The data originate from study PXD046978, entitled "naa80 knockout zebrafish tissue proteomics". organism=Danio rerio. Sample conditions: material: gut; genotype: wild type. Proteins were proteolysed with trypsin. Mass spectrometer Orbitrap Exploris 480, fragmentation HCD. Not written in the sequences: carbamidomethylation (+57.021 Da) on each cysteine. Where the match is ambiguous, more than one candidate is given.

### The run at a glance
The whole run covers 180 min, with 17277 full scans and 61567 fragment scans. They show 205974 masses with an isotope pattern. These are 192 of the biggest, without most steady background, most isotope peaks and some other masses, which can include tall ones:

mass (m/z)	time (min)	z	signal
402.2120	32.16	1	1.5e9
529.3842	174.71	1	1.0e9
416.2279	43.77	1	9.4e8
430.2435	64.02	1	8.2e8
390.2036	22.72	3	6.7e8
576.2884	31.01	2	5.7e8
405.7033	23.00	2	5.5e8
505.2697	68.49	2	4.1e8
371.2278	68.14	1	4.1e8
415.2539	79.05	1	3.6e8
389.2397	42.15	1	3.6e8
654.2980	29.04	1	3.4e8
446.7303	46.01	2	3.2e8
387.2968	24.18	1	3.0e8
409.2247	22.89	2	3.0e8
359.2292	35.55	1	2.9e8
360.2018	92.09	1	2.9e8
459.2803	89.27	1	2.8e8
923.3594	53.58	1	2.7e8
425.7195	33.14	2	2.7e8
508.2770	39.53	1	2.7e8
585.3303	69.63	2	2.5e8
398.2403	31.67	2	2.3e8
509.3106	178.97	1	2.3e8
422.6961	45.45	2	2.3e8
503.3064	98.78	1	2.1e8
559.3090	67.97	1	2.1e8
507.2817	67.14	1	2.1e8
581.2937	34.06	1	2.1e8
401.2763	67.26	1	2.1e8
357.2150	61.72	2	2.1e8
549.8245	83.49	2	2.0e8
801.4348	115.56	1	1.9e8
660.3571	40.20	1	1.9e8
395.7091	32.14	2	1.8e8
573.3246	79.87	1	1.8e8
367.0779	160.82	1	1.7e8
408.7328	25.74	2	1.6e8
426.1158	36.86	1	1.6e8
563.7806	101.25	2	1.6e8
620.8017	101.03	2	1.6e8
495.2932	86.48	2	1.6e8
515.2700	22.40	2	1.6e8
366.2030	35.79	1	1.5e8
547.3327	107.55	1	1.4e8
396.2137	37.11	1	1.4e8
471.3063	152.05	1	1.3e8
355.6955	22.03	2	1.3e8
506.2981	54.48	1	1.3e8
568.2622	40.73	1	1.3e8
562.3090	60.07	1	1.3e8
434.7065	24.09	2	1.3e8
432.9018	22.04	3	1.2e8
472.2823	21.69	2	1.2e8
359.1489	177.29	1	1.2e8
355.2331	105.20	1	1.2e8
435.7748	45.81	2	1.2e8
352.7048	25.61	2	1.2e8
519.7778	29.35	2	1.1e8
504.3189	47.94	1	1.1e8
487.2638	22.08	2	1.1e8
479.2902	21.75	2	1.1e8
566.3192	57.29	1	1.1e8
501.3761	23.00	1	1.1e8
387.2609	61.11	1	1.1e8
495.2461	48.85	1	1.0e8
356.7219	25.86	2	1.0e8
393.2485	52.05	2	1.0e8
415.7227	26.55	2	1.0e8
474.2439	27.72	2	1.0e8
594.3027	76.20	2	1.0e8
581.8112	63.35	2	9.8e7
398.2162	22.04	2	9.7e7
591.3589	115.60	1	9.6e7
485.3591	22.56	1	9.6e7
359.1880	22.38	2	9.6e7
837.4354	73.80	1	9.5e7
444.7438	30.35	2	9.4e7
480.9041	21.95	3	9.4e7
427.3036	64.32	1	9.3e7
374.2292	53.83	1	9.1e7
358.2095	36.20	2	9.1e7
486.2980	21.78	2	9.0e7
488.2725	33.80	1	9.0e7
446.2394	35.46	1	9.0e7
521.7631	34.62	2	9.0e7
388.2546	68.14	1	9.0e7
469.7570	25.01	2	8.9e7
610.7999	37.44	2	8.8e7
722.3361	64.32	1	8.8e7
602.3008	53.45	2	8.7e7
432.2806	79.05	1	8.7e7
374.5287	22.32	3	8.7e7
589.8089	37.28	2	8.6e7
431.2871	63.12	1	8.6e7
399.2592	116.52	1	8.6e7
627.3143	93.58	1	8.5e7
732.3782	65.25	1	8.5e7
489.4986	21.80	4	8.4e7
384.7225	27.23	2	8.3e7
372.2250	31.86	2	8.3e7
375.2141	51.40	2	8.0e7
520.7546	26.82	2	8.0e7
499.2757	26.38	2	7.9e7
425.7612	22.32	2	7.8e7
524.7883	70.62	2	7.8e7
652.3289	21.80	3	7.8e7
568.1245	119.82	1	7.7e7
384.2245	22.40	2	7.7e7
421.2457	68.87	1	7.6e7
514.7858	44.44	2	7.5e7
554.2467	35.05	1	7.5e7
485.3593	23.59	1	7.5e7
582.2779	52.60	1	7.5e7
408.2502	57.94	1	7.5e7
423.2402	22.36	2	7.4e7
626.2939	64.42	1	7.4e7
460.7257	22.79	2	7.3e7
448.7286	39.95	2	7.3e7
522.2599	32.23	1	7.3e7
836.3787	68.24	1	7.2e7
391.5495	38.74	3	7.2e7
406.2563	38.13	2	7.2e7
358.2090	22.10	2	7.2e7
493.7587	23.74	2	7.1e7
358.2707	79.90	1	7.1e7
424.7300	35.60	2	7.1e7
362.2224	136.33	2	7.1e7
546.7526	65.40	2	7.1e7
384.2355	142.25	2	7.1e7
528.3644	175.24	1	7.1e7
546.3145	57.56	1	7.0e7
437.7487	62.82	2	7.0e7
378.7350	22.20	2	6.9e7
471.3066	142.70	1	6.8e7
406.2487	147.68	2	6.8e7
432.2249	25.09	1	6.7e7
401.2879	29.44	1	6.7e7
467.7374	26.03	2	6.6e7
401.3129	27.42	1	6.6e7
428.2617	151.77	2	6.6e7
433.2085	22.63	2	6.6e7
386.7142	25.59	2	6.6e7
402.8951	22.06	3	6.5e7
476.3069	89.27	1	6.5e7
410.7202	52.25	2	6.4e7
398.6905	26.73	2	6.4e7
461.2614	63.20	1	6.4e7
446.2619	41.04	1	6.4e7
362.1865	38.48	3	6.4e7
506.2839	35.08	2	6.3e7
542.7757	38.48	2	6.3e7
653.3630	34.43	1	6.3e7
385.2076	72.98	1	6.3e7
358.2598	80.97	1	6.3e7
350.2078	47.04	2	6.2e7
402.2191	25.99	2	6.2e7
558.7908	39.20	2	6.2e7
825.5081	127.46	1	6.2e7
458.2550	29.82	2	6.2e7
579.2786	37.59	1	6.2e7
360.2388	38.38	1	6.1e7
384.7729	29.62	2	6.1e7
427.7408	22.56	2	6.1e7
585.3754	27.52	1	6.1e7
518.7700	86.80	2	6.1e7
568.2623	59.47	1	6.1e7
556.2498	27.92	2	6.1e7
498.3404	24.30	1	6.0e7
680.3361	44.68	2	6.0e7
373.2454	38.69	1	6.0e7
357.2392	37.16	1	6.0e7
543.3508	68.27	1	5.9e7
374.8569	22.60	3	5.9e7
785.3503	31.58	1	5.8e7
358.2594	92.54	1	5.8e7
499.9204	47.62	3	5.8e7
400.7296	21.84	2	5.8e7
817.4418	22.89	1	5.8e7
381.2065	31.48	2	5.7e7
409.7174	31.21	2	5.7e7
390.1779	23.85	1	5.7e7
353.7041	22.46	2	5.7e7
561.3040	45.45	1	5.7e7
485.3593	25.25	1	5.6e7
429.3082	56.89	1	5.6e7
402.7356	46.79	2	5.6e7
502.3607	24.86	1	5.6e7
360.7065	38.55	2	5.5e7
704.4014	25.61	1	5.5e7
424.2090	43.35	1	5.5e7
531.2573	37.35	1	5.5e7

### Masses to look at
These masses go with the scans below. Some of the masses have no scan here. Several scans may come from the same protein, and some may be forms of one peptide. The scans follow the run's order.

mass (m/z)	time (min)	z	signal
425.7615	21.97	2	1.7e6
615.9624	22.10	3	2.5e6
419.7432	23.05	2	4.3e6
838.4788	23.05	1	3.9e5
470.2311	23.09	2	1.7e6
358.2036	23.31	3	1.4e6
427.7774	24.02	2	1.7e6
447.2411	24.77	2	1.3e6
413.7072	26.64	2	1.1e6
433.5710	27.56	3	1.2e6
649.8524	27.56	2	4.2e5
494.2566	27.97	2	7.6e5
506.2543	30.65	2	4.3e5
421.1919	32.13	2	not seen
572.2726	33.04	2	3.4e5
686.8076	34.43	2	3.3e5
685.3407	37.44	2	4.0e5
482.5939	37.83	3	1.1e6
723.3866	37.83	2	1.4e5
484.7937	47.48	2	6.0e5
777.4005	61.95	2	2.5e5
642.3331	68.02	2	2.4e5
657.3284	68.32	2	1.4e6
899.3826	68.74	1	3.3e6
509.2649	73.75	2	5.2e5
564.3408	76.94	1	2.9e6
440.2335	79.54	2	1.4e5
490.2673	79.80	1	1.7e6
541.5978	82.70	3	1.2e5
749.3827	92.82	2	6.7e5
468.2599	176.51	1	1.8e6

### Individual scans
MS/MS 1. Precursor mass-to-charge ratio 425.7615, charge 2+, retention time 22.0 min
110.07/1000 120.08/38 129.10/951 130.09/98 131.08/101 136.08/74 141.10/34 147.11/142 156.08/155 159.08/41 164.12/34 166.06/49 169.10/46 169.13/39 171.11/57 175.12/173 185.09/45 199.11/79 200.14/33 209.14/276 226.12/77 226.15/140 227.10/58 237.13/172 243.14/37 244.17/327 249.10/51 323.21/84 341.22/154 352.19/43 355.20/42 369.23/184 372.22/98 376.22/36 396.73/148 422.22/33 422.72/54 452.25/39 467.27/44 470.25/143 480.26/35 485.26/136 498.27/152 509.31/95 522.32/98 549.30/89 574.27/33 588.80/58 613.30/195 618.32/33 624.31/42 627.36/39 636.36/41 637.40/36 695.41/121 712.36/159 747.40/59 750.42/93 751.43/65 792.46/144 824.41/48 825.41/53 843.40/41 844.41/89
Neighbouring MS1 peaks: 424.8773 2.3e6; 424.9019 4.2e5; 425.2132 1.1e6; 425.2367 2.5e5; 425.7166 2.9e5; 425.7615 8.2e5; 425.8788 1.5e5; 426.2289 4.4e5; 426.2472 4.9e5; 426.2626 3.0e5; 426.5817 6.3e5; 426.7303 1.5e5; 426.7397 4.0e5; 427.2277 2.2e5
Identified fragments: 147.11 y1 +K; 244.17 y2 +P; 341.22 y3 +P; 509.31 y5 +PA; 637.40 y6 +K; 376.22 y7^2 +N; 129.10 y1-H2O; 130.09 y1-NH3; 226.15 y2-H2O; 323.21 y3-H2O
Candidates, best first:
  VNKPAPPK (good, 90%)
From: Non-histone chromosomal protein HMG-like (hmgn1b, A0A0R4IBX9)

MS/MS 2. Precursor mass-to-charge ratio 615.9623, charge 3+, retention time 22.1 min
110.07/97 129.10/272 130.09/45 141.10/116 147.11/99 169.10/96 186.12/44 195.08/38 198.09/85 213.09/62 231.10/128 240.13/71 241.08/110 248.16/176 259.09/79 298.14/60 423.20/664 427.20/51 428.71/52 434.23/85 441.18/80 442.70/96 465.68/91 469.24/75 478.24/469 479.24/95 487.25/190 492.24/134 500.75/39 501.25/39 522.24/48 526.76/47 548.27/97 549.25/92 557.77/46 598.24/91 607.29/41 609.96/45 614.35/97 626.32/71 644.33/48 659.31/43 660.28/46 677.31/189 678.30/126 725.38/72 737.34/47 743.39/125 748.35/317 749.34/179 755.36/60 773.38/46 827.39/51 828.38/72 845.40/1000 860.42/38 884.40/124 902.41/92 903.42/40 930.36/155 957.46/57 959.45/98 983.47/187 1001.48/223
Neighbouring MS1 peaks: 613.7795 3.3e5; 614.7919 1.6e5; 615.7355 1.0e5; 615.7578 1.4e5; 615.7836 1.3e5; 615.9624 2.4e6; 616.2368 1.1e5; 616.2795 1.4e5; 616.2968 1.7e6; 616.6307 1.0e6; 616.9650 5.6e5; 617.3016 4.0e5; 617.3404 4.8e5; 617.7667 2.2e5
Identified fragments: 147.11 y1 +K; 248.16 y2 +T; 434.23 y4 +GE; 548.27 y5 +N; 677.31 y6 +E; 748.35 y7 +A; 845.40 y8 +P; 423.20 y8^2; 259.09 b2 +EE; 644.33 b5 +EKK; 902.41 b7 +EE; 1001.48 b8 +V; 501.25 b8^2; 129.10 y1-H2O; 130.09 y1-NH3; 660.28 y6-NH3; 827.39 y8-H2O; 828.38 y8-NH3; 241.08 b2-H2O; 626.32 b5-H2O; 755.36 b6-H2O; 884.40 b7-H2O; 442.70 b7-H2O^2; 983.47 b8-H2O; 492.24 b8-H2O^2; 231.10 a2; 609.96 prec-H2O^3; 141.10 PA-CO internal; 169.10 PA internal; 298.14 PAE internal
Candidates, best first:
  EEEKKEEVPAENGETK (firm, 99%)
From: Non-histone chromosomal protein HMG-like (hmgn1b, A0A0R4IBX9)

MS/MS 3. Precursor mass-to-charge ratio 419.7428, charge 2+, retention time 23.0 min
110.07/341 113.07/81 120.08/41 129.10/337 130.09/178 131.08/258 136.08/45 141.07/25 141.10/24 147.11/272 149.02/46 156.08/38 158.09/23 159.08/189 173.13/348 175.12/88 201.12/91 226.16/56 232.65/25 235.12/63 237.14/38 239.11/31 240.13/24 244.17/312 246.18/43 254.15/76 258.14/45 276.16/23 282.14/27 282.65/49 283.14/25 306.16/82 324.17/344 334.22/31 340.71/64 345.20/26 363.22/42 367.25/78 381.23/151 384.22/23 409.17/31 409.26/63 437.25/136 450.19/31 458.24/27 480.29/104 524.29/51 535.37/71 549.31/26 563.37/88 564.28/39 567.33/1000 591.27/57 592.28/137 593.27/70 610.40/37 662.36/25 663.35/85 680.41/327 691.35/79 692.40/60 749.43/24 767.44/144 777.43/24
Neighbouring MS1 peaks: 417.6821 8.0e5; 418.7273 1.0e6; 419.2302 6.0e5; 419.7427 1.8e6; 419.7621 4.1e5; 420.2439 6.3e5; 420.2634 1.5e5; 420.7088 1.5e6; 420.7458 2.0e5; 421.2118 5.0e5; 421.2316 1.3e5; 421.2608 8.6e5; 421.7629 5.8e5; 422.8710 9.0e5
Identified fragments: 147.11 y1 +K; 244.17 y2 +P; 381.23 y3 +H; 480.29 y4 +V; 567.33 y5 +S; 680.41 y6 +I; 340.71 y6^2; 767.44 y7 +S; 384.22 y7^2; 159.08 b2 +AS; 129.10 y1-H2O; 130.09 y1-NH3; 226.16 y2-H2O; 363.22 y3-H2O; 549.31 y5-H2O; 749.43 y7-H2O; 141.07 b2-H2O; 254.15 b3-H2O; 131.08 a2; 173.13 SI-CO internal; 201.12 SI internal; 235.12 HP internal; 237.14 VH internal; 306.16 SVH-H2O internal; 324.17 SVH internal; 437.25 ISVH internal; 110.07 imm H
Candidates, best first:
  ASISVHPK (firm, 99%)
From: Bifunctional epoxide hydrolase 2 (ephx2, Q5PRC6)

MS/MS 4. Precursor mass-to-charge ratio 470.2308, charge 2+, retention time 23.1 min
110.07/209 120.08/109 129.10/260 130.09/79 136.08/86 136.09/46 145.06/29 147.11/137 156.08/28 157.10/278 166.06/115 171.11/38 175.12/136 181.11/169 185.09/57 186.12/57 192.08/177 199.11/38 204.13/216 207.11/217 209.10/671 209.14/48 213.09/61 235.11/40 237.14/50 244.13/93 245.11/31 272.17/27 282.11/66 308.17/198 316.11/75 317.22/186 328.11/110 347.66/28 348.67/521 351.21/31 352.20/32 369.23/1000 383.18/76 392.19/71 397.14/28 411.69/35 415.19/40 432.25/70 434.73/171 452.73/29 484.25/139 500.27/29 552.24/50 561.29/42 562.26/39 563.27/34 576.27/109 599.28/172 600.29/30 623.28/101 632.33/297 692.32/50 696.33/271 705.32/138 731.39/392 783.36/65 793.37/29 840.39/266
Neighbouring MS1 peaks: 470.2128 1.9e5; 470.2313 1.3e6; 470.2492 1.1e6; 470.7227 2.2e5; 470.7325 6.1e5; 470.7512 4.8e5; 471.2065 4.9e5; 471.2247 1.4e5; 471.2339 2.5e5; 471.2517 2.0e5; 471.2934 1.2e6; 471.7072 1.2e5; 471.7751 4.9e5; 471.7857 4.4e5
Identified fragments: 175.12 y1 +R; 272.17 y2 +P; 369.23 y3 +P; 484.25 y4 +D; 599.28 y5 +D; 696.33 y6 +P; 348.67 y6^2; 783.36 y7 +S; 392.19 y7^2; 840.39 y8 +G; 157.10 b2 +VG; 244.13 b3 +S; 351.21 y3-H2O; 352.20 y3-NH3; 383.18 y7-H2O^2; 411.69 y8-H2O^2; 129.10 a2; 145.06 GS internal; 185.09 SP internal; 213.09 PD internal; 328.11 PDD internal
Candidates, best first:
  VGSPDDPPR (firm, 99%)
From: Bifunctional epoxide hydrolase 2 (ephx2, Q5PRC6)

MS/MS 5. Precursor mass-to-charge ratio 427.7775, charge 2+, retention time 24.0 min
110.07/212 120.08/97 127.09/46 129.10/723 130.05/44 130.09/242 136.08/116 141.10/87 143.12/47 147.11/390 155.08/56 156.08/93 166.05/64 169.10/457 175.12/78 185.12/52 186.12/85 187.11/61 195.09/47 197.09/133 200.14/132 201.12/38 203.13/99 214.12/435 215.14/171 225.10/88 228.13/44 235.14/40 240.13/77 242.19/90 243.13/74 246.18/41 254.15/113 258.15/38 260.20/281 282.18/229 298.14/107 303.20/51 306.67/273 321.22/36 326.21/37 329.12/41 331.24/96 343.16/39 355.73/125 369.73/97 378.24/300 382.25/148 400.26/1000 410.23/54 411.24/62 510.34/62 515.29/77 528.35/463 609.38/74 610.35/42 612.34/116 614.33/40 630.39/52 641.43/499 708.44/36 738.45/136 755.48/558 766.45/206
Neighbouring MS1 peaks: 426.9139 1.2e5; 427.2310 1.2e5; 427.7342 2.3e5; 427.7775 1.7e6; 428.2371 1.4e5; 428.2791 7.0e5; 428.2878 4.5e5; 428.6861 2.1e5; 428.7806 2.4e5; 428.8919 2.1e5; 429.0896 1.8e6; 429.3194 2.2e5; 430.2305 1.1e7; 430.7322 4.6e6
Identified fragments: 147.11 y1 +K; 246.18 y2 +V; 303.20 y3 +G; 400.26 y4 +P; 528.35 y5 +K; 641.43 y6 +I; 321.22 y6^2; 755.48 y7 +N; 378.24 y7^2; 214.12 b2 +VN; 708.44 b7; 129.10 y1-H2O; 130.09 y1-NH3; 382.25 y4-H2O; 738.45 y7-NH3; 369.73 y7-NH3^2; 197.09 b2-NH3; 186.12 a2; 127.09 PG-CO internal; 155.08 PG internal; 200.14 NI-CO internal; 228.13 NI internal; 242.19 IK internal; 254.15 PGV internal
Candidates, best first:
  VNIKPGVK (firm, 99%)
From: Bifunctional epoxide hydrolase 2 (ephx2, Q5PRC6)

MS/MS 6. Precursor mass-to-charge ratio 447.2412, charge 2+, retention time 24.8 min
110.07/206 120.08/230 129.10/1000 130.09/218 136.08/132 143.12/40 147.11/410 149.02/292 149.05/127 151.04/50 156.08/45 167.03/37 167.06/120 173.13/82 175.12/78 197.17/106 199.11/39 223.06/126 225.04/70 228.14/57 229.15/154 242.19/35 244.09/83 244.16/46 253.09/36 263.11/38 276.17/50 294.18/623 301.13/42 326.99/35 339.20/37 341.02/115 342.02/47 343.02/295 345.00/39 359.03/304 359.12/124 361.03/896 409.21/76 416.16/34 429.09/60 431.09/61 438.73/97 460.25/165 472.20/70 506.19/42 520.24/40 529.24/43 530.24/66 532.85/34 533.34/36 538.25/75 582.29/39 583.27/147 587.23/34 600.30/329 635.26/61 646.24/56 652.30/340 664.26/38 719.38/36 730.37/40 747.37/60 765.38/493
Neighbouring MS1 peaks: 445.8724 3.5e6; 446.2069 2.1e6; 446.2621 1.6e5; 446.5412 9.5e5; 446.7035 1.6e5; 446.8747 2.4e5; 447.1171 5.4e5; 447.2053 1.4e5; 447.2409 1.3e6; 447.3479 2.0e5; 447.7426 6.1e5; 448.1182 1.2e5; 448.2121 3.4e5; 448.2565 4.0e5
Identified fragments: 147.11 y1 +K; 294.18 y2 +F; 409.21 y3 +D; 538.25 y4 +E; 652.30 y5 +N; 242.19 b2 +IK; 600.30 b5 +NED; 747.37 b6 +F; 129.10 y1-H2O; 130.09 y1-NH3; 520.24 y4-H2O; 635.26 y5-NH3; 339.20 b3-NH3; 582.29 b5-H2O; 583.27 b5-NH3; 719.38 a6; 438.73 prec-NH3^2; 359.12 NED internal; 506.19 NEDF internal; 120.08 imm F
Candidates, best first:
  IKNEDFK (good, 95%)
From: Pre-mRNA-splicing factor 38A (prpf38a, Q6DHU4)

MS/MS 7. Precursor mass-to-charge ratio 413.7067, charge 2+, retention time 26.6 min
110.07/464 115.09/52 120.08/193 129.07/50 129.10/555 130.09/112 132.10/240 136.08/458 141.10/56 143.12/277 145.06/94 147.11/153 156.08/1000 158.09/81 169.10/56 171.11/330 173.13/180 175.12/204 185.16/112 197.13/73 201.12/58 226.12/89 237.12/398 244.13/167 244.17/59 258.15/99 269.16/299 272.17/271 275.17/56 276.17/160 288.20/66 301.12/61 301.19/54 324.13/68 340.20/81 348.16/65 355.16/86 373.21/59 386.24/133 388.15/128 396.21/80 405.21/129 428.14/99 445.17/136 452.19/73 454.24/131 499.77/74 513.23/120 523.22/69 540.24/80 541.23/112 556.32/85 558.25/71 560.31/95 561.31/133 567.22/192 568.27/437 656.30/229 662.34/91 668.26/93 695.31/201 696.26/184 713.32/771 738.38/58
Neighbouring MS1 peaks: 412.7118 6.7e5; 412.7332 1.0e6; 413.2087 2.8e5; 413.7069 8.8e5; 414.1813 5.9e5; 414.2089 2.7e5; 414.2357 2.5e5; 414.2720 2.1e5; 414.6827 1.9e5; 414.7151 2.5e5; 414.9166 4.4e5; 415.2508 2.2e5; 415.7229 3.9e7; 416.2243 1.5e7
Identified fragments: 156.08 y1 +H; 269.16 y2 +L; 340.20 y3 +A; 454.24 y4 +N; 656.30 y6 +SD; 713.32 y7 +G; 171.11 b2 +LG; 258.15 b3 +S; 558.25 b6 +DNA; 695.31 y7-H2O; 348.16 y7-H2O^2; 355.16 b4-H2O; 540.24 b6-H2O; 541.23 b6-NH3; 143.12 a2; 301.12 DNA internal; 388.15 SDNA internal; 110.07 imm H
Candidates, best first:
  LGSDNALH (firm, 99%)
From: Bifunctional epoxide hydrolase 2 (ephx2, Q5PRC6)

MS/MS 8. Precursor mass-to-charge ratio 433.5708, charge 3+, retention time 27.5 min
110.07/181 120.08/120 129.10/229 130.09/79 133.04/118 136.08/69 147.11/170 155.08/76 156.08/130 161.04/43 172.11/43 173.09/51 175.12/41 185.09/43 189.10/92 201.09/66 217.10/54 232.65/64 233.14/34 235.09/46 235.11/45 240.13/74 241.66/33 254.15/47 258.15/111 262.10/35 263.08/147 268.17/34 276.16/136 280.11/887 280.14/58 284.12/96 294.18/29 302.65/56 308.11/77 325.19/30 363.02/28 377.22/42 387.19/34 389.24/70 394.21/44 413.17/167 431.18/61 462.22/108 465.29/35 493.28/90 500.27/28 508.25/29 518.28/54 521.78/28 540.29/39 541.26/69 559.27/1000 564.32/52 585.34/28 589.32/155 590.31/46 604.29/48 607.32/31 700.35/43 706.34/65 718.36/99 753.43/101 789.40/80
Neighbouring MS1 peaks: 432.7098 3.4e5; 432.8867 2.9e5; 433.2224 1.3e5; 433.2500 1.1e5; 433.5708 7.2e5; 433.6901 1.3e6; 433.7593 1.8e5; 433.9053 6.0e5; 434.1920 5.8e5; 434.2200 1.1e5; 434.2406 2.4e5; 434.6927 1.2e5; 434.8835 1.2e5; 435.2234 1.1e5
Identified fragments: 147.11 y1 +K; 276.16 y2 +E; 389.24 y3 +L; 518.28 y4 +E; 589.32 y5 +A; 718.36 y6 +E; 789.40 y7 +A; 521.78 y10^2 +PGV; 129.10 y1-H2O; 130.09 y1-NH3; 258.15 y2-H2O; 500.27 y4-H2O; 700.35 y6-H2O; 240.13 b2-NH3; 120.08 b2-H2O^2; 394.21 b4-NH3; 493.28 b5-NH3; 564.32 b6-NH3; 254.15 PGV internal; 325.19 PGVA internal
Candidates, best first:
  QKPGVAEAELEK (firm, 99%)
From: Bifunctional epoxide hydrolase 2 (ephx2, Q5PRC6)

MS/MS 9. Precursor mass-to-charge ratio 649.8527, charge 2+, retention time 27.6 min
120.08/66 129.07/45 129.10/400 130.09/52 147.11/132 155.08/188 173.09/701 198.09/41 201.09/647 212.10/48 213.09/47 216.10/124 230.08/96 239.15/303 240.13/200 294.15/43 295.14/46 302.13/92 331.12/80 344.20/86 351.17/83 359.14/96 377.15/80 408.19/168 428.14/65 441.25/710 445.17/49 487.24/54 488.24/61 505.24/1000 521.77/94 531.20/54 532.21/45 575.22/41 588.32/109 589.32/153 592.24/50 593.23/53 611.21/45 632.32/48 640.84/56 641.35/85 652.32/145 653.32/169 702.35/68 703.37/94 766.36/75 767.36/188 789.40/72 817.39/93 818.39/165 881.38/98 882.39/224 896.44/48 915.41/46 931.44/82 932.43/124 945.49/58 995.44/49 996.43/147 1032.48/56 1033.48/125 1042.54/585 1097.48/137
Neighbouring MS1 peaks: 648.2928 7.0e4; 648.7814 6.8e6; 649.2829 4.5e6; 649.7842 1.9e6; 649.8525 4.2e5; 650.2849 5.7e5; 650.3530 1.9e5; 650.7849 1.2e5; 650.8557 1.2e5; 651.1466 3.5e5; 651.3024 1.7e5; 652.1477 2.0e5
The same neutral mass as scan 8, at another charge and at about the same time. Shared peaks include scan 8's y1, y5, y7 and y10^2.
Identified fragments: 147.11 y1 +K; 589.32 y5; 789.40 y7 +AE; 945.49 y9 +GV; 1042.54 y10 +P; 521.77 y10^2; 129.10 y1-H2O; 130.09 y1-NH3; 351.17 y6-NH3^2; 239.15 b2-H2O; 240.13 b2-NH3; 640.84 prec-H2O^2; 641.35 prec-NH3^2
Candidates, best first:
  QKPGVAEAELEK (good, 90%)
From: Bifunctional epoxide hydrolase 2 (ephx2, Q5PRC6)

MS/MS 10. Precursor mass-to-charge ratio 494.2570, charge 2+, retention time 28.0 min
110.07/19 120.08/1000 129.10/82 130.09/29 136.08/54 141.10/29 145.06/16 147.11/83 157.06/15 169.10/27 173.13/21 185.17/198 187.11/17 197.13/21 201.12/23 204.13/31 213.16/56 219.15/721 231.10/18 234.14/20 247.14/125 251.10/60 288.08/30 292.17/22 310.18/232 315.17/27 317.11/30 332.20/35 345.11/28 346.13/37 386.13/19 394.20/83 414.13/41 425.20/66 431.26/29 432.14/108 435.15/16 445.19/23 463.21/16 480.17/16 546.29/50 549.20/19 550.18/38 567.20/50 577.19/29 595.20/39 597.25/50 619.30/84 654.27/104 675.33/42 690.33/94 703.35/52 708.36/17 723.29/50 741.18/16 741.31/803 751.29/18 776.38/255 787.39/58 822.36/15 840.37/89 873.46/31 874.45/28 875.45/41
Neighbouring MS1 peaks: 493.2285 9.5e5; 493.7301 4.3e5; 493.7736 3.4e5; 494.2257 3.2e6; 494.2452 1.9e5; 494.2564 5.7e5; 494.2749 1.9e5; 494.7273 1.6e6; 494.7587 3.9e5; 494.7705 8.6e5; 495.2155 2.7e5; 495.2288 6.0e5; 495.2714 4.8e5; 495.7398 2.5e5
Identified fragments: 463.21 y3 +CQR; 619.30 y5 +GV; 690.33 y6 +A; 787.39 y7 +P; 394.20 y7^2; 201.12 b2 +LS; 173.13 a2
Candidates, best first:
  LSPAGVCQR (tentative, 50%)
From: Bifunctional epoxide hydrolase 2 (ephx2, Q5PRC6), if the peptide is right

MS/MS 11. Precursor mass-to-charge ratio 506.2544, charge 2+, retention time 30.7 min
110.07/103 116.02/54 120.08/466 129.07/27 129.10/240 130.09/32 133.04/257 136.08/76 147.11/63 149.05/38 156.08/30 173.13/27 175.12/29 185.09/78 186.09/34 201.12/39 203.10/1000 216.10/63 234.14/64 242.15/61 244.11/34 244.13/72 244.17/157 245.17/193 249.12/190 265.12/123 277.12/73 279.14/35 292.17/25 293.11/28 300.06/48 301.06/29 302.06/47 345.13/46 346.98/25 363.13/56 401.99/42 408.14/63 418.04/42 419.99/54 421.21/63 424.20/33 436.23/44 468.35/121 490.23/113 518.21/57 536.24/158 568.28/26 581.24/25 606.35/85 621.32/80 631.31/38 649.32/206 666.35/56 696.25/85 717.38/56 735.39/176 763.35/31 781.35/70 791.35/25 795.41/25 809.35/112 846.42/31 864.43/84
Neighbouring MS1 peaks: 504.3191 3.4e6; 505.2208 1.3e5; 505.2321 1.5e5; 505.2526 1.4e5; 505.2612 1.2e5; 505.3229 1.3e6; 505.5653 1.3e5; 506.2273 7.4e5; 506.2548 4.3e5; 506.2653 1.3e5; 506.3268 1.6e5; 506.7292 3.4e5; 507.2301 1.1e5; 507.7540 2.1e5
Identified fragments: 147.11 y1 +K; 234.14 y2 +S; 606.35 y6; 735.39 y7 +E; 864.43 y8 +E; 277.12 b2 +FE; 129.10 y1-H2O; 130.09 y1-NH3; 717.38 y7-H2O; 846.42 y8-H2O; 424.20 y8-NH3^2; 249.12 a2; 120.08 imm F
Candidates, best first:
  FEETTGISK (good, 85%)
From: Bifunctional epoxide hydrolase 2 (ephx2, Q5PRC6)

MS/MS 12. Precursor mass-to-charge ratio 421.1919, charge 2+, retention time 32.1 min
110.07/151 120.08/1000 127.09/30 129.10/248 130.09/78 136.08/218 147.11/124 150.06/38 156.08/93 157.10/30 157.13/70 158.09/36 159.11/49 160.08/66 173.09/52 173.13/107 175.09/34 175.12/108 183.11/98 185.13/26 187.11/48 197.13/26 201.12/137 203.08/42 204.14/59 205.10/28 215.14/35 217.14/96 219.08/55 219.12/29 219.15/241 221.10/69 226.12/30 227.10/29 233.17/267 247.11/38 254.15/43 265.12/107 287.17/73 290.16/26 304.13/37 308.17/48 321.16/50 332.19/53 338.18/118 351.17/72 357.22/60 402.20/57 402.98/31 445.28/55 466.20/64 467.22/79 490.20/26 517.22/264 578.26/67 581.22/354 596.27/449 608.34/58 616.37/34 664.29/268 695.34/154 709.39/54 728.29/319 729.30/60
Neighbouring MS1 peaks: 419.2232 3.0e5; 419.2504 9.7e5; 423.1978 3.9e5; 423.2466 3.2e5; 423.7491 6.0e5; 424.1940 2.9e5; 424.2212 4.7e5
Identified fragments: 147.11 y1 +K; 204.14 y2 +G; 351.17 y3 +M(+15.99); 466.20 y4 +D; 581.22 y5 +D; 728.29 y6 +F; 129.10 y1-H2O; 130.09 y1-NH3; 187.11 y2-NH3; 287.17 y3-CH4SO; 402.20 y4-CH4SO; 517.22 y5-CH4SO; 664.29 y6-CH4SO; 233.17 a2; 120.08 imm F
Candidates, best first:
  LFDDM(+15.99)GK (firm, 99%)
From: Bifunctional epoxide hydrolase 2 (ephx2, Q5PRC6)

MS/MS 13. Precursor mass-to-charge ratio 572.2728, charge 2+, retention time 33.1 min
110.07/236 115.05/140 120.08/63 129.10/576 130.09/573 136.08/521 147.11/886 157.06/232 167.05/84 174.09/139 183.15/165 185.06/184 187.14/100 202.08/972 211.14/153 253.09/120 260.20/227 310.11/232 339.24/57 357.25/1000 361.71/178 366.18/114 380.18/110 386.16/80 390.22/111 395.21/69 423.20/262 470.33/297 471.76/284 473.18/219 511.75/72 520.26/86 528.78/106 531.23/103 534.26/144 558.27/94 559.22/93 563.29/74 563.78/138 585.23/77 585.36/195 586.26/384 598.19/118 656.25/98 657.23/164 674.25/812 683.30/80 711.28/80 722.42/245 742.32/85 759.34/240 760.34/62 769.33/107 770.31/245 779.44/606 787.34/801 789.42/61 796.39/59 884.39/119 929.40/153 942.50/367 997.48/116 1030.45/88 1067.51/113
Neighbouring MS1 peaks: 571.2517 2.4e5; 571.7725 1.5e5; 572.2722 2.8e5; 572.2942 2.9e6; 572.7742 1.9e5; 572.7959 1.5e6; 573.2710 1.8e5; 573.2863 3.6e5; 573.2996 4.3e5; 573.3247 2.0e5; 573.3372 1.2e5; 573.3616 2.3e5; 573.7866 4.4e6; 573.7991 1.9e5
Identified fragments: 147.11 y1 +K; 585.23 y4 +DCY; 929.40 y8; 1030.45 y9 +T; 129.10 y1-H2O; 130.09 y1-NH3; 187.14 a2; 136.08 imm Y
Candidates, best first:
  LTGTSVDCYK (fair, 75%)
From: Pre-mRNA-splicing factor 38A (prpf38a, Q6DHU4), if the peptide is right
Probably mixed in: SNYGHDIPLK (2+, m/z 572.30): 202.08 b2; 260.20 y2; 357.25 y3; 470.33 y4; 559.22 b5; 585.36 y5; 674.25 b6; 722.42 y6; 779.44 y7; 787.34 b7; 884.39 b8; 942.50 y8; 997.48 b9

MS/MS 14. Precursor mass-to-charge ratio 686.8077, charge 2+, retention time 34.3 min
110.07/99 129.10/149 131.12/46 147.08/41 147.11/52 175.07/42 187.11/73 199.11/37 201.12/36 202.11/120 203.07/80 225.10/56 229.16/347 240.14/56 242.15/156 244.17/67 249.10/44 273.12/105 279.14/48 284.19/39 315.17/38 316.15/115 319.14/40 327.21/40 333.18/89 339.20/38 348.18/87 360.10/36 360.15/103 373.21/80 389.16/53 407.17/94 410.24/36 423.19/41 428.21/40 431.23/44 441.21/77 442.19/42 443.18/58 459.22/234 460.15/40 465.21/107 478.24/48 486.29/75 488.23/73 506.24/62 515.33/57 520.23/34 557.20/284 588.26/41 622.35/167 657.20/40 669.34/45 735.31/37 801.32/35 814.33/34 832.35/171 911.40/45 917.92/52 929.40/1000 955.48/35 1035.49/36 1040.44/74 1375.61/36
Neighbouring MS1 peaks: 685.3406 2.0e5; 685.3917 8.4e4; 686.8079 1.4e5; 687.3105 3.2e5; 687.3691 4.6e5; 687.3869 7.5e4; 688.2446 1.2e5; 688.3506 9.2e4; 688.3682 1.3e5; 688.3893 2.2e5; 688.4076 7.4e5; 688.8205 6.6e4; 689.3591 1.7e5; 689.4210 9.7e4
Identified fragments: 147.11 y1 +K; 373.21 y3 +PE; 735.31 y6 +SCD; 832.35 y7 +P; 929.40 y8 +P; 465.21 y8^2; 203.07 b2 +SD; 316.15 b3 +L; 129.10 y1-H2O; 814.33 y7-H2O; 911.40 y8-H2O; 1040.44 y9-NH3; 520.23 y9-H2O^2; 175.07 a2; 339.20 LQP internal; 460.15 PSCD internal; 557.20 PPSCD internal
Candidates, best first:
  SDLQPPSCDPEK (firm, 99%)
From: Bifunctional epoxide hydrolase 2 (ephx2, Q5PRC6)

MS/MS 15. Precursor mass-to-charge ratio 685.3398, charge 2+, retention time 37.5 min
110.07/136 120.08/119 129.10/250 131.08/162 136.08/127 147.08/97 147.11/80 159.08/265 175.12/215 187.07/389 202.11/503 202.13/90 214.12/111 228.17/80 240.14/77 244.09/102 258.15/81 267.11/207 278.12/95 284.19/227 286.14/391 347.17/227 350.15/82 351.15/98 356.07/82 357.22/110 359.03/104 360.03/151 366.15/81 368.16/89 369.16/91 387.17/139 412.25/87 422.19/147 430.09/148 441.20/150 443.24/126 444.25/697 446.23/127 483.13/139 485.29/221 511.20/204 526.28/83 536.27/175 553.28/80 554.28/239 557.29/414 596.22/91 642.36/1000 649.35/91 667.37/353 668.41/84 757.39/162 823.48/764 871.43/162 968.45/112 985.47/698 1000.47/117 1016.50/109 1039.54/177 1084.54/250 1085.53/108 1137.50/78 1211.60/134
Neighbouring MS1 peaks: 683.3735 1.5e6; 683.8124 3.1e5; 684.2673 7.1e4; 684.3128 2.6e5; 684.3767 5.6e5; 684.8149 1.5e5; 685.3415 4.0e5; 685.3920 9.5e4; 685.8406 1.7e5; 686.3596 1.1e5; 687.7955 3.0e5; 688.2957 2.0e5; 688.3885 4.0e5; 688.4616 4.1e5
Identified fragments: 175.12 y1 +R; 347.17 y3 +GD; 446.23 y4 +V; 642.36 y6 +PV; 757.39 y7 +D; 871.43 y8 +N; 985.47 y9 +N; 1084.54 y10 +V; 187.07 b2 +GE; 286.14 b3 +V; 968.45 y9-NH3; 159.08 a2; 258.15 a3
Candidates, best first:
  GEVVNNDPVVGDR (firm, 99%)
From: Alpha-1,4 glucan phosphorylase (pygma, Q503C7)

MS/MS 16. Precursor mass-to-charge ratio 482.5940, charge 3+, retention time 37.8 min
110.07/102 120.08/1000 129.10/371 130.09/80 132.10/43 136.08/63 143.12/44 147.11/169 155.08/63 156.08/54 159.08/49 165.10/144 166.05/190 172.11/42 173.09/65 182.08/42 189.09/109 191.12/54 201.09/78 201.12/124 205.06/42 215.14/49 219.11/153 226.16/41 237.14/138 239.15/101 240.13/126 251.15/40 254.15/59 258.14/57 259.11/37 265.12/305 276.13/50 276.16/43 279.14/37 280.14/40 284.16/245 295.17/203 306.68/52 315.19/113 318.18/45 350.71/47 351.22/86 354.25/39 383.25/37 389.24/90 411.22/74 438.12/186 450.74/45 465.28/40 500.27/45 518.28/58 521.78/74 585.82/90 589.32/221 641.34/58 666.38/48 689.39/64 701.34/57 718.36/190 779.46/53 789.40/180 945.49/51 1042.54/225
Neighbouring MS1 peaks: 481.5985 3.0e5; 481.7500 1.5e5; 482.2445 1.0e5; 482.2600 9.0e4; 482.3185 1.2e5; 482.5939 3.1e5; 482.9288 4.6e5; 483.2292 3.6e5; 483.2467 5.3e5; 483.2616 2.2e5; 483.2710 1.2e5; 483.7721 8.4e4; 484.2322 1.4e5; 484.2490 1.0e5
Against scan 9, the neutral mass is about 147.07 Da heavier. Recurring here: scan 9's y1, y5, y7, y9, y10 and y10^2.
Identified fragments: 147.11 y1 +K; 276.16 y2 +E; 389.24 y3 +L; 518.28 y4 +E; 589.32 y5 +A; 295.17 y5^2; 718.36 y6 +E; 789.40 y7 +A; 945.49 y9 +GV; 1042.54 y10 +P; 521.78 y10^2; 276.13 b2 +FQ; 585.82 b11^2; 129.10 y1-H2O; 130.09 y1-NH3; 258.14 y2-H2O; 500.27 y4-H2O; 701.34 y6-NH3; 641.34 y12-NH3^2; 259.11 b2-NH3; 155.08 PG internal; 173.09 AE-CO internal; 201.09 AE internal; 226.16 KP internal; 254.15 PGV internal; 120.08 imm F
Candidates, best first:
  FQKPGVAEAELEK (firm, 99%)
From: Bifunctional epoxide hydrolase 2 (ephx2, Q5PRC6)

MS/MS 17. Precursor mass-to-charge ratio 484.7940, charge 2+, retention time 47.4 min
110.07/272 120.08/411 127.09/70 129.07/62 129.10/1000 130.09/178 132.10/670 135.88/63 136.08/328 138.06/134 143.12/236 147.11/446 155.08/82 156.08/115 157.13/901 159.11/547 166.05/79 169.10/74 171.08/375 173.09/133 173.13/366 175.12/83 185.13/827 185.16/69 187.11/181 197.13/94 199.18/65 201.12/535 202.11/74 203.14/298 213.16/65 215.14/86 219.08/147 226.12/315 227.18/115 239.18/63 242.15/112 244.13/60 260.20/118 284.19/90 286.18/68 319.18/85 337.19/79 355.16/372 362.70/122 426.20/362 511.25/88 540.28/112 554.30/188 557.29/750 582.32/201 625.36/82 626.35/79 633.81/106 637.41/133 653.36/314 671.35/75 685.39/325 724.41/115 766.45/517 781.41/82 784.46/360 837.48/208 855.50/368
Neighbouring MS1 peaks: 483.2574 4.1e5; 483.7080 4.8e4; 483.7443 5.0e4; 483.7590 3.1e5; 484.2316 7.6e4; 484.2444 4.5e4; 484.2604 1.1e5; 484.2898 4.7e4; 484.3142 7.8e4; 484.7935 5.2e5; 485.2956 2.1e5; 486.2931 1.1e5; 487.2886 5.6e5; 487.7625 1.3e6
Identified fragments: 132.10 y1 +L; 203.14 y2 +A; 557.29 y5 +PQE; 685.39 y6 +K; 784.46 y7 +V; 855.50 y8 +A; 185.13 b2 +LA; 284.19 b3 +V; 637.41 b6 +KPQ; 766.45 b7 +E; 837.48 b8 +A; 157.13 a2; 355.16 PQE internal; 426.20 PQEA internal
Candidates, best first:
  LAVKPQEAL (firm, 99%)
From: Bifunctional epoxide hydrolase 2 (ephx2, Q5PRC6)

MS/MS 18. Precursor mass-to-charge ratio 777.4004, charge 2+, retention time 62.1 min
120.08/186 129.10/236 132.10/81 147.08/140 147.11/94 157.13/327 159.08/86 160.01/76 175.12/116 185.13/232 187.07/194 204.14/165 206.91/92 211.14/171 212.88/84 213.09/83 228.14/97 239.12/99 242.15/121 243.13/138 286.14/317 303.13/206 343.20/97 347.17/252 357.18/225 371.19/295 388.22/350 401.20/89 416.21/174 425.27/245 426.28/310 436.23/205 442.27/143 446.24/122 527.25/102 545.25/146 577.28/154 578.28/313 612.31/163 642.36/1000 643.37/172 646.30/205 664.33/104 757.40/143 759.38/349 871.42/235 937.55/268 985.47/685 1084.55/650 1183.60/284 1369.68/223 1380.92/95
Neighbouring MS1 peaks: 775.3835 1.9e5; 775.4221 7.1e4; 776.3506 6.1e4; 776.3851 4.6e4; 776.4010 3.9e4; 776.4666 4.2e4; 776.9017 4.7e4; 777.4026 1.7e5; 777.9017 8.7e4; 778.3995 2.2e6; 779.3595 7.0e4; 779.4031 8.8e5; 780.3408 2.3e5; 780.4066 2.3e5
Against scan 15, this peptide measures about 184.12 Da heavier. Recurring here: that scan's y1, y3, y4, y6, y8, y9 and y10. Shifted by that mass: scan 15's b2 to 371.19 (b4 here).
Identified fragments: 175.12 y1 +R; 347.17 y3 +GD; 446.24 y4 +V; 642.36 y6 +PV; 871.42 y8 +ND; 985.47 y9 +N; 1084.55 y10 +V; 1183.60 y11 +V; 1369.68 y13 +GE; 185.13 b2 +AI; 242.15 b3 +G; 371.19 b4 +E; 157.13 a2; 343.20 a4; 159.08 GE-CO internal; 187.07 GE internal; 213.09 DP internal; 286.14 GEV internal
Candidates, best first:
  AIGEVVNNDPVVGDR (firm, 99%)
From: Alpha-1,4 glucan phosphorylase (pygma, Q503C7)

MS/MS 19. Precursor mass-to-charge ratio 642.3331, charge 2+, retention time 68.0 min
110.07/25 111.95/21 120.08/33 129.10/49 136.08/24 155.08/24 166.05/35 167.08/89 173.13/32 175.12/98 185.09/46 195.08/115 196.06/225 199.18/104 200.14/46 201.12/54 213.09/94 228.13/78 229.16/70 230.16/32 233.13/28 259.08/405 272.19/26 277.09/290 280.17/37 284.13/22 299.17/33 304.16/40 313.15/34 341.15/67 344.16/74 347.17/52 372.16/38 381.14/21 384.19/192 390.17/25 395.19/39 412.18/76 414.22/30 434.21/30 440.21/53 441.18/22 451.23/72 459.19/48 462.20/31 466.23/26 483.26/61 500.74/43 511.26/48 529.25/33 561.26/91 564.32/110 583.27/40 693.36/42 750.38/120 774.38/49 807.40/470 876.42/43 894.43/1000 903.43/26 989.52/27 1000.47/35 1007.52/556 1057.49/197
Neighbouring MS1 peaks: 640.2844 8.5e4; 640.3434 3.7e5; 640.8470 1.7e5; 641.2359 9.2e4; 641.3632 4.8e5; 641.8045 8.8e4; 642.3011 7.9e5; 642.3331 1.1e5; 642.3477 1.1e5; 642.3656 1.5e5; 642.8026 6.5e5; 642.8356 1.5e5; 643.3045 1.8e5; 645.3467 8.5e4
Identified fragments: 175.12 y1 +R; 347.17 y3 +GD; 462.20 y4 +D; 561.26 y5 +V; 774.38 y7 +NV; 903.43 y8 +E; 1000.47 y9 +P; 500.74 y9^2; 1057.49 y10 +G; 529.25 y10^2; 199.18 a2
Candidates, best first:
  LIGPENVVDGDR (good, 90%)
From: Spectrin beta chain, non-erythrocytic 5 isoform X1 (sptbn5, A0AB32T6Z4)

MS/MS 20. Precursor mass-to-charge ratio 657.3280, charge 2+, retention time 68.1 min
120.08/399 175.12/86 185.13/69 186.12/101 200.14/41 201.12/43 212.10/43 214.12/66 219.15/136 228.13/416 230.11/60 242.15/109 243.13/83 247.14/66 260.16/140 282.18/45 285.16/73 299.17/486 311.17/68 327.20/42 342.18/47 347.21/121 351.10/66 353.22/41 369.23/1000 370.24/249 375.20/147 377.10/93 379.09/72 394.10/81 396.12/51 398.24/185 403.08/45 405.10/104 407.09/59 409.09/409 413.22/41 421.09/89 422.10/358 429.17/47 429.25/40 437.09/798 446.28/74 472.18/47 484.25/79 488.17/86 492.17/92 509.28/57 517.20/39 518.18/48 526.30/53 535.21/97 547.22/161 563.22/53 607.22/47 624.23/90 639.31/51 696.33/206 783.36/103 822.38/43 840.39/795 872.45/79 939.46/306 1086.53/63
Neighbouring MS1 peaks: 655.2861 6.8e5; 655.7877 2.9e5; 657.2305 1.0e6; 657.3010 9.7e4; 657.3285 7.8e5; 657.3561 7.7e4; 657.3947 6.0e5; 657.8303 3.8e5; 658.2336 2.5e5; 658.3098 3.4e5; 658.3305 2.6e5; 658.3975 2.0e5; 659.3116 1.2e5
Compared with scan 4, this peptide measures about 374.19 Da heavier. The peaks in common include scan 4's y1, y3, y4, y6, y7 and y8.
Identified fragments: 175.12 y1 +R; 369.23 y3 +PP; 484.25 y4 +D; 696.33 y6 +PD; 783.36 y7 +S; 840.39 y8 +G; 939.46 y9 +V; 1086.53 y10 +F; 228.13 b3 +GGL; 375.20 b4 +F; 822.38 y8-H2O; 200.14 a3; 347.21 a4; 120.08 imm F
Candidates, best first:
  GGLFVGSPDDPPR (firm, 99%)
From: Bifunctional epoxide hydrolase 2 (ephx2, Q5PRC6)

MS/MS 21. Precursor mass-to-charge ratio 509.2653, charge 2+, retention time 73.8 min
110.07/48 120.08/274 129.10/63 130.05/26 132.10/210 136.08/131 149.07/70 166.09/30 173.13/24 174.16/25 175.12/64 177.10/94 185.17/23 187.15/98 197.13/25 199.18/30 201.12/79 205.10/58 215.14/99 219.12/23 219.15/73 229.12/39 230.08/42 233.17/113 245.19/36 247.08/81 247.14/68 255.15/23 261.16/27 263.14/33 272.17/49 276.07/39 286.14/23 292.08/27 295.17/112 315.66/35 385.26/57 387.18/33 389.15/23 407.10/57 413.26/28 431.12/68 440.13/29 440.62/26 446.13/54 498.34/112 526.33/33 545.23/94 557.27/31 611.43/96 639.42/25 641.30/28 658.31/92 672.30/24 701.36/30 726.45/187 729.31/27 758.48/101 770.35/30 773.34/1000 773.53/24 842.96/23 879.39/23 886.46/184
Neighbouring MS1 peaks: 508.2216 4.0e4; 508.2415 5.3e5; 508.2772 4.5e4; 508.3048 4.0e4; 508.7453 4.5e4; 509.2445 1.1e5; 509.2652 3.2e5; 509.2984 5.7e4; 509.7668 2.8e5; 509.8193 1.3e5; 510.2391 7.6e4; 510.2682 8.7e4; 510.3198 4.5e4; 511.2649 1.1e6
Identified fragments: 175.12 y1 +R; 272.17 y2 +P; 385.26 y3 +L; 498.34 y4 +I; 611.43 y5 +I; 726.45 y6 +D; 292.08 b2 +MC; 407.10 b3 +D; 255.15 y2-NH3
Candidates, best first:
  MCDIILPR (good, 90%)
From: Pre-mRNA-splicing factor 38A (prpf38a, Q6DHU4)

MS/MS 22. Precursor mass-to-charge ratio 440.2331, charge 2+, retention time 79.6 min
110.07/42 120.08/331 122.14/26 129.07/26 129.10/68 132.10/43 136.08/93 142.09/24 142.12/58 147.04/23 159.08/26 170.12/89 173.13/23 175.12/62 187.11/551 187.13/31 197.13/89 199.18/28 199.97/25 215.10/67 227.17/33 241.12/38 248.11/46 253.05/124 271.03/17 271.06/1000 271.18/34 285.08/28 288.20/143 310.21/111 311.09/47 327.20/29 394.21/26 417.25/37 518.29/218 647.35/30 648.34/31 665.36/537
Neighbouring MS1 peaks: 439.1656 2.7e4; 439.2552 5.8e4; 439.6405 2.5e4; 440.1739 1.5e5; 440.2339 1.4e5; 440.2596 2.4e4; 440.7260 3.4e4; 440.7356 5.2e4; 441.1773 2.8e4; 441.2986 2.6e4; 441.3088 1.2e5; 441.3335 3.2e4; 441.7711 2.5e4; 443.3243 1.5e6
Identified fragments: 175.12 y1 +R; 288.20 y2 +L; 417.25 y3 +E; 518.29 y4 +T; 665.36 y5 +F; 215.10 b2 +DV; 271.18 y2-NH3; 647.35 y5-H2O; 648.34 y5-NH3; 187.11 a2; 120.08 imm F
Candidates, best first:
  DVFTELR (firm, 99%)
From: Spectrin beta chain, non-erythrocytic 5 isoform X1 (sptbn5, A0AB32T6Z4)

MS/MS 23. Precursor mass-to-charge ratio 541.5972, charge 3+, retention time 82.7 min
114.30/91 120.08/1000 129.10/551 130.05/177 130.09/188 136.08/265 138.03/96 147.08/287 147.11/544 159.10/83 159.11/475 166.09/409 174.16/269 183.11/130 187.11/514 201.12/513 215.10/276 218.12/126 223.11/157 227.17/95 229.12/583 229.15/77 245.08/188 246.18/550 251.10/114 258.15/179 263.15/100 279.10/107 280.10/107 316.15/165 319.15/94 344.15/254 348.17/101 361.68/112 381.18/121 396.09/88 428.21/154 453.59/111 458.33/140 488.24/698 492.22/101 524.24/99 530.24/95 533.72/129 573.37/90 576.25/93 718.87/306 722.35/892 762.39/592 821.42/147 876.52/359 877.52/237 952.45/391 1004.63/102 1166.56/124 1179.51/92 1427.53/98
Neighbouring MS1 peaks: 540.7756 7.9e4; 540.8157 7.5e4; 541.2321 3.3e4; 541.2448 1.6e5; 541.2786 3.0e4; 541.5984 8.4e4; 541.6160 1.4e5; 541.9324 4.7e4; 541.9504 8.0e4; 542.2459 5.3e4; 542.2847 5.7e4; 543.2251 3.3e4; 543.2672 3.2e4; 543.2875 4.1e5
Identified fragments: 147.11 y1 +K; 488.24 y4 +PDE; 722.35 y6 +PH; 361.68 y6^2; 821.42 y7 +V; 952.45 y8 +M; 1166.56 y10 +DV; 229.12 b2 +LD; 129.10 y1-H2O; 130.09 y1-NH3; 258.15 y2-H2O; 201.12 a2; 344.15 DVE internal; 576.25 PHPDE internal
Candidates, best first:
  LDVEDVMVPHPDEK (firm, 99%)
From: Spectrin beta chain, non-erythrocytic 5 isoform X1 (sptbn5, A0AB32T6Z4)

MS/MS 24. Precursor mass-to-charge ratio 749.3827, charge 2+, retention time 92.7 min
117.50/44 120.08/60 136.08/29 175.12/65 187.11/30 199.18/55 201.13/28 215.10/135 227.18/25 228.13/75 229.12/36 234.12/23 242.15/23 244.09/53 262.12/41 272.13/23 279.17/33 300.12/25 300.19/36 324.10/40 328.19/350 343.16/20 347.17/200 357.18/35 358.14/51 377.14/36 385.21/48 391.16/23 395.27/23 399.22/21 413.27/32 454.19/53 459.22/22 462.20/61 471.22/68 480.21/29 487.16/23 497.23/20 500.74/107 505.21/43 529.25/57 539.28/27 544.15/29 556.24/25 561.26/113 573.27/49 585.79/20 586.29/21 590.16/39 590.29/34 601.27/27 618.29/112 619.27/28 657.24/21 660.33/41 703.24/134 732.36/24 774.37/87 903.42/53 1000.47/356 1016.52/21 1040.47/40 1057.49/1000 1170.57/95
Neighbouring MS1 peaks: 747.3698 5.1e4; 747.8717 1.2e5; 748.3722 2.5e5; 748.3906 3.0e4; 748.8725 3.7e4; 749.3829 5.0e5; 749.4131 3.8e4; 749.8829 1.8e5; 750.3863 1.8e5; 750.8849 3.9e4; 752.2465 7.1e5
Compared with scan 19, the neutral mass is about 214.10 Da heavier. The peaks in common include that scan's y4, y5, y7, y8, y9, y9^2, y10 and y10^2.
Identified fragments: 175.12 y1 +R; 347.17 y3 +GD; 462.20 y4 +D; 561.26 y5 +V; 660.33 y6 +V; 774.37 y7 +N; 903.42 y8 +E; 1000.47 y9 +P; 500.74 y9^2; 1057.49 y10 +G; 529.25 y10^2; 1170.57 y11 +I; 585.79 y11^2; 215.10 b2 +VD; 328.19 b3 +L; 1040.47 y10-NH3; 187.11 a2; 300.19 a3; 199.18 LI-CO internal; 201.13 DL-CO internal; 227.18 LI internal; 229.12 DL internal; 244.09 EN internal; 272.13 VDG internal; 343.16 ENV internal; 399.22 DLIG internal; 539.28 PENVV internal; 586.29 y11^2+i
Candidates, best first:
  VDLIGPENVVDGDR (firm, 99%)
From: Spectrin beta chain, non-erythrocytic 5 isoform X1 (sptbn5, A0AB32T6Z4)

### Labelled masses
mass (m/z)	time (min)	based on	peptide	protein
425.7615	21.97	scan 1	VNKPAPPK	hmgn1b
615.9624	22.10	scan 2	EEEKKEEVPAENGETK	hmgn1b
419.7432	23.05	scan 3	ASISVHPK	ephx2
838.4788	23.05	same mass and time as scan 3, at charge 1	ASISVHPK	ephx2
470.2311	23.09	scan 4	VGSPDDPPR	ephx2
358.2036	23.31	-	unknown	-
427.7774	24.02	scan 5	VNIKPGVK	ephx2
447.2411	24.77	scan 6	IKNEDFK	prpf38a
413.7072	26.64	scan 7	LGSDNALH	ephx2
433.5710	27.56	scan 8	QKPGVAEAELEK	ephx2
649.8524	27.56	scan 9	QKPGVAEAELEK	ephx2
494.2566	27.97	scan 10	LSPAGVCQR (uncertain)	ephx2, if the peptide is right
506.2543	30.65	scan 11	FEETTGISK	ephx2
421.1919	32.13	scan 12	LFDDM(+15.99)GK	ephx2
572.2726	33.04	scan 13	LTGTSVDCYK (uncertain)	prpf38a, if the peptide is right
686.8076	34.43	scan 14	SDLQPPSCDPEK	ephx2
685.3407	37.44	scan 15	GEVVNNDPVVGDR	pygma
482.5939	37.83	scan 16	FQKPGVAEAELEK	ephx2
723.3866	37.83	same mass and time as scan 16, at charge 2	FQKPGVAEAELEK	ephx2
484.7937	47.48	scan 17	LAVKPQEAL	ephx2
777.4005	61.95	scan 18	AIGEVVNNDPVVGDR	pygma
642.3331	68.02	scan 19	LIGPENVVDGDR	sptbn5
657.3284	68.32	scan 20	GGLFVGSPDDPPR	ephx2
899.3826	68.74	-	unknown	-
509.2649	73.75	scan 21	MCDIILPR	prpf38a
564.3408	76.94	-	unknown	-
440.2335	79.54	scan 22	DVFTELR	sptbn5
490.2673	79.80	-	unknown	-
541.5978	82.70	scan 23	LDVEDVMVPHPDEK	sptbn5
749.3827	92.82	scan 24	VDLIGPENVVDGDR	sptbn5
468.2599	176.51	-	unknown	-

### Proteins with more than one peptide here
- Scans 1 and 2: 2 peptides of Non-histone chromosomal protein HMG-like (hmgn1b, A0A0R4IBX9). These scans cover residues 24-31 and 54-69 of its 87 residues.
- Scans 3, 4, 5, 7, 8, 9, 11, 12, 14, 16, 17 and 20: 11 peptides of Bifunctional epoxide hydrolase 2 (ephx2, Q5PRC6). These scans cover residues 25-33, 43-50, 90-96, 171-179, 221-232, 238-245, 383-395, 426-438 and 549-556 of its 557 residues. Scan 10 may belong here too.
- Scans 6 and 21: 2 peptides of Pre-mRNA-splicing factor 38A (prpf38a, Q6DHU4). These scans cover residues 91-97 and 157-164 of its 313 residues. Scan 13 may belong here too.
- Scans 15 and 18: 2 peptides of Alpha-1,4 glucan phosphorylase (pygma, Q503C7). These scans cover residues 626-640 of its 842 residues.
- Scans 19, 22, 23 and 24: 4 peptides of Spectrin beta chain, non-erythrocytic 5 isoform X1 (sptbn5, A0AB32T6Z4). These scans cover residues 48-54, 100-113 and 224-237 of its 4133 residues.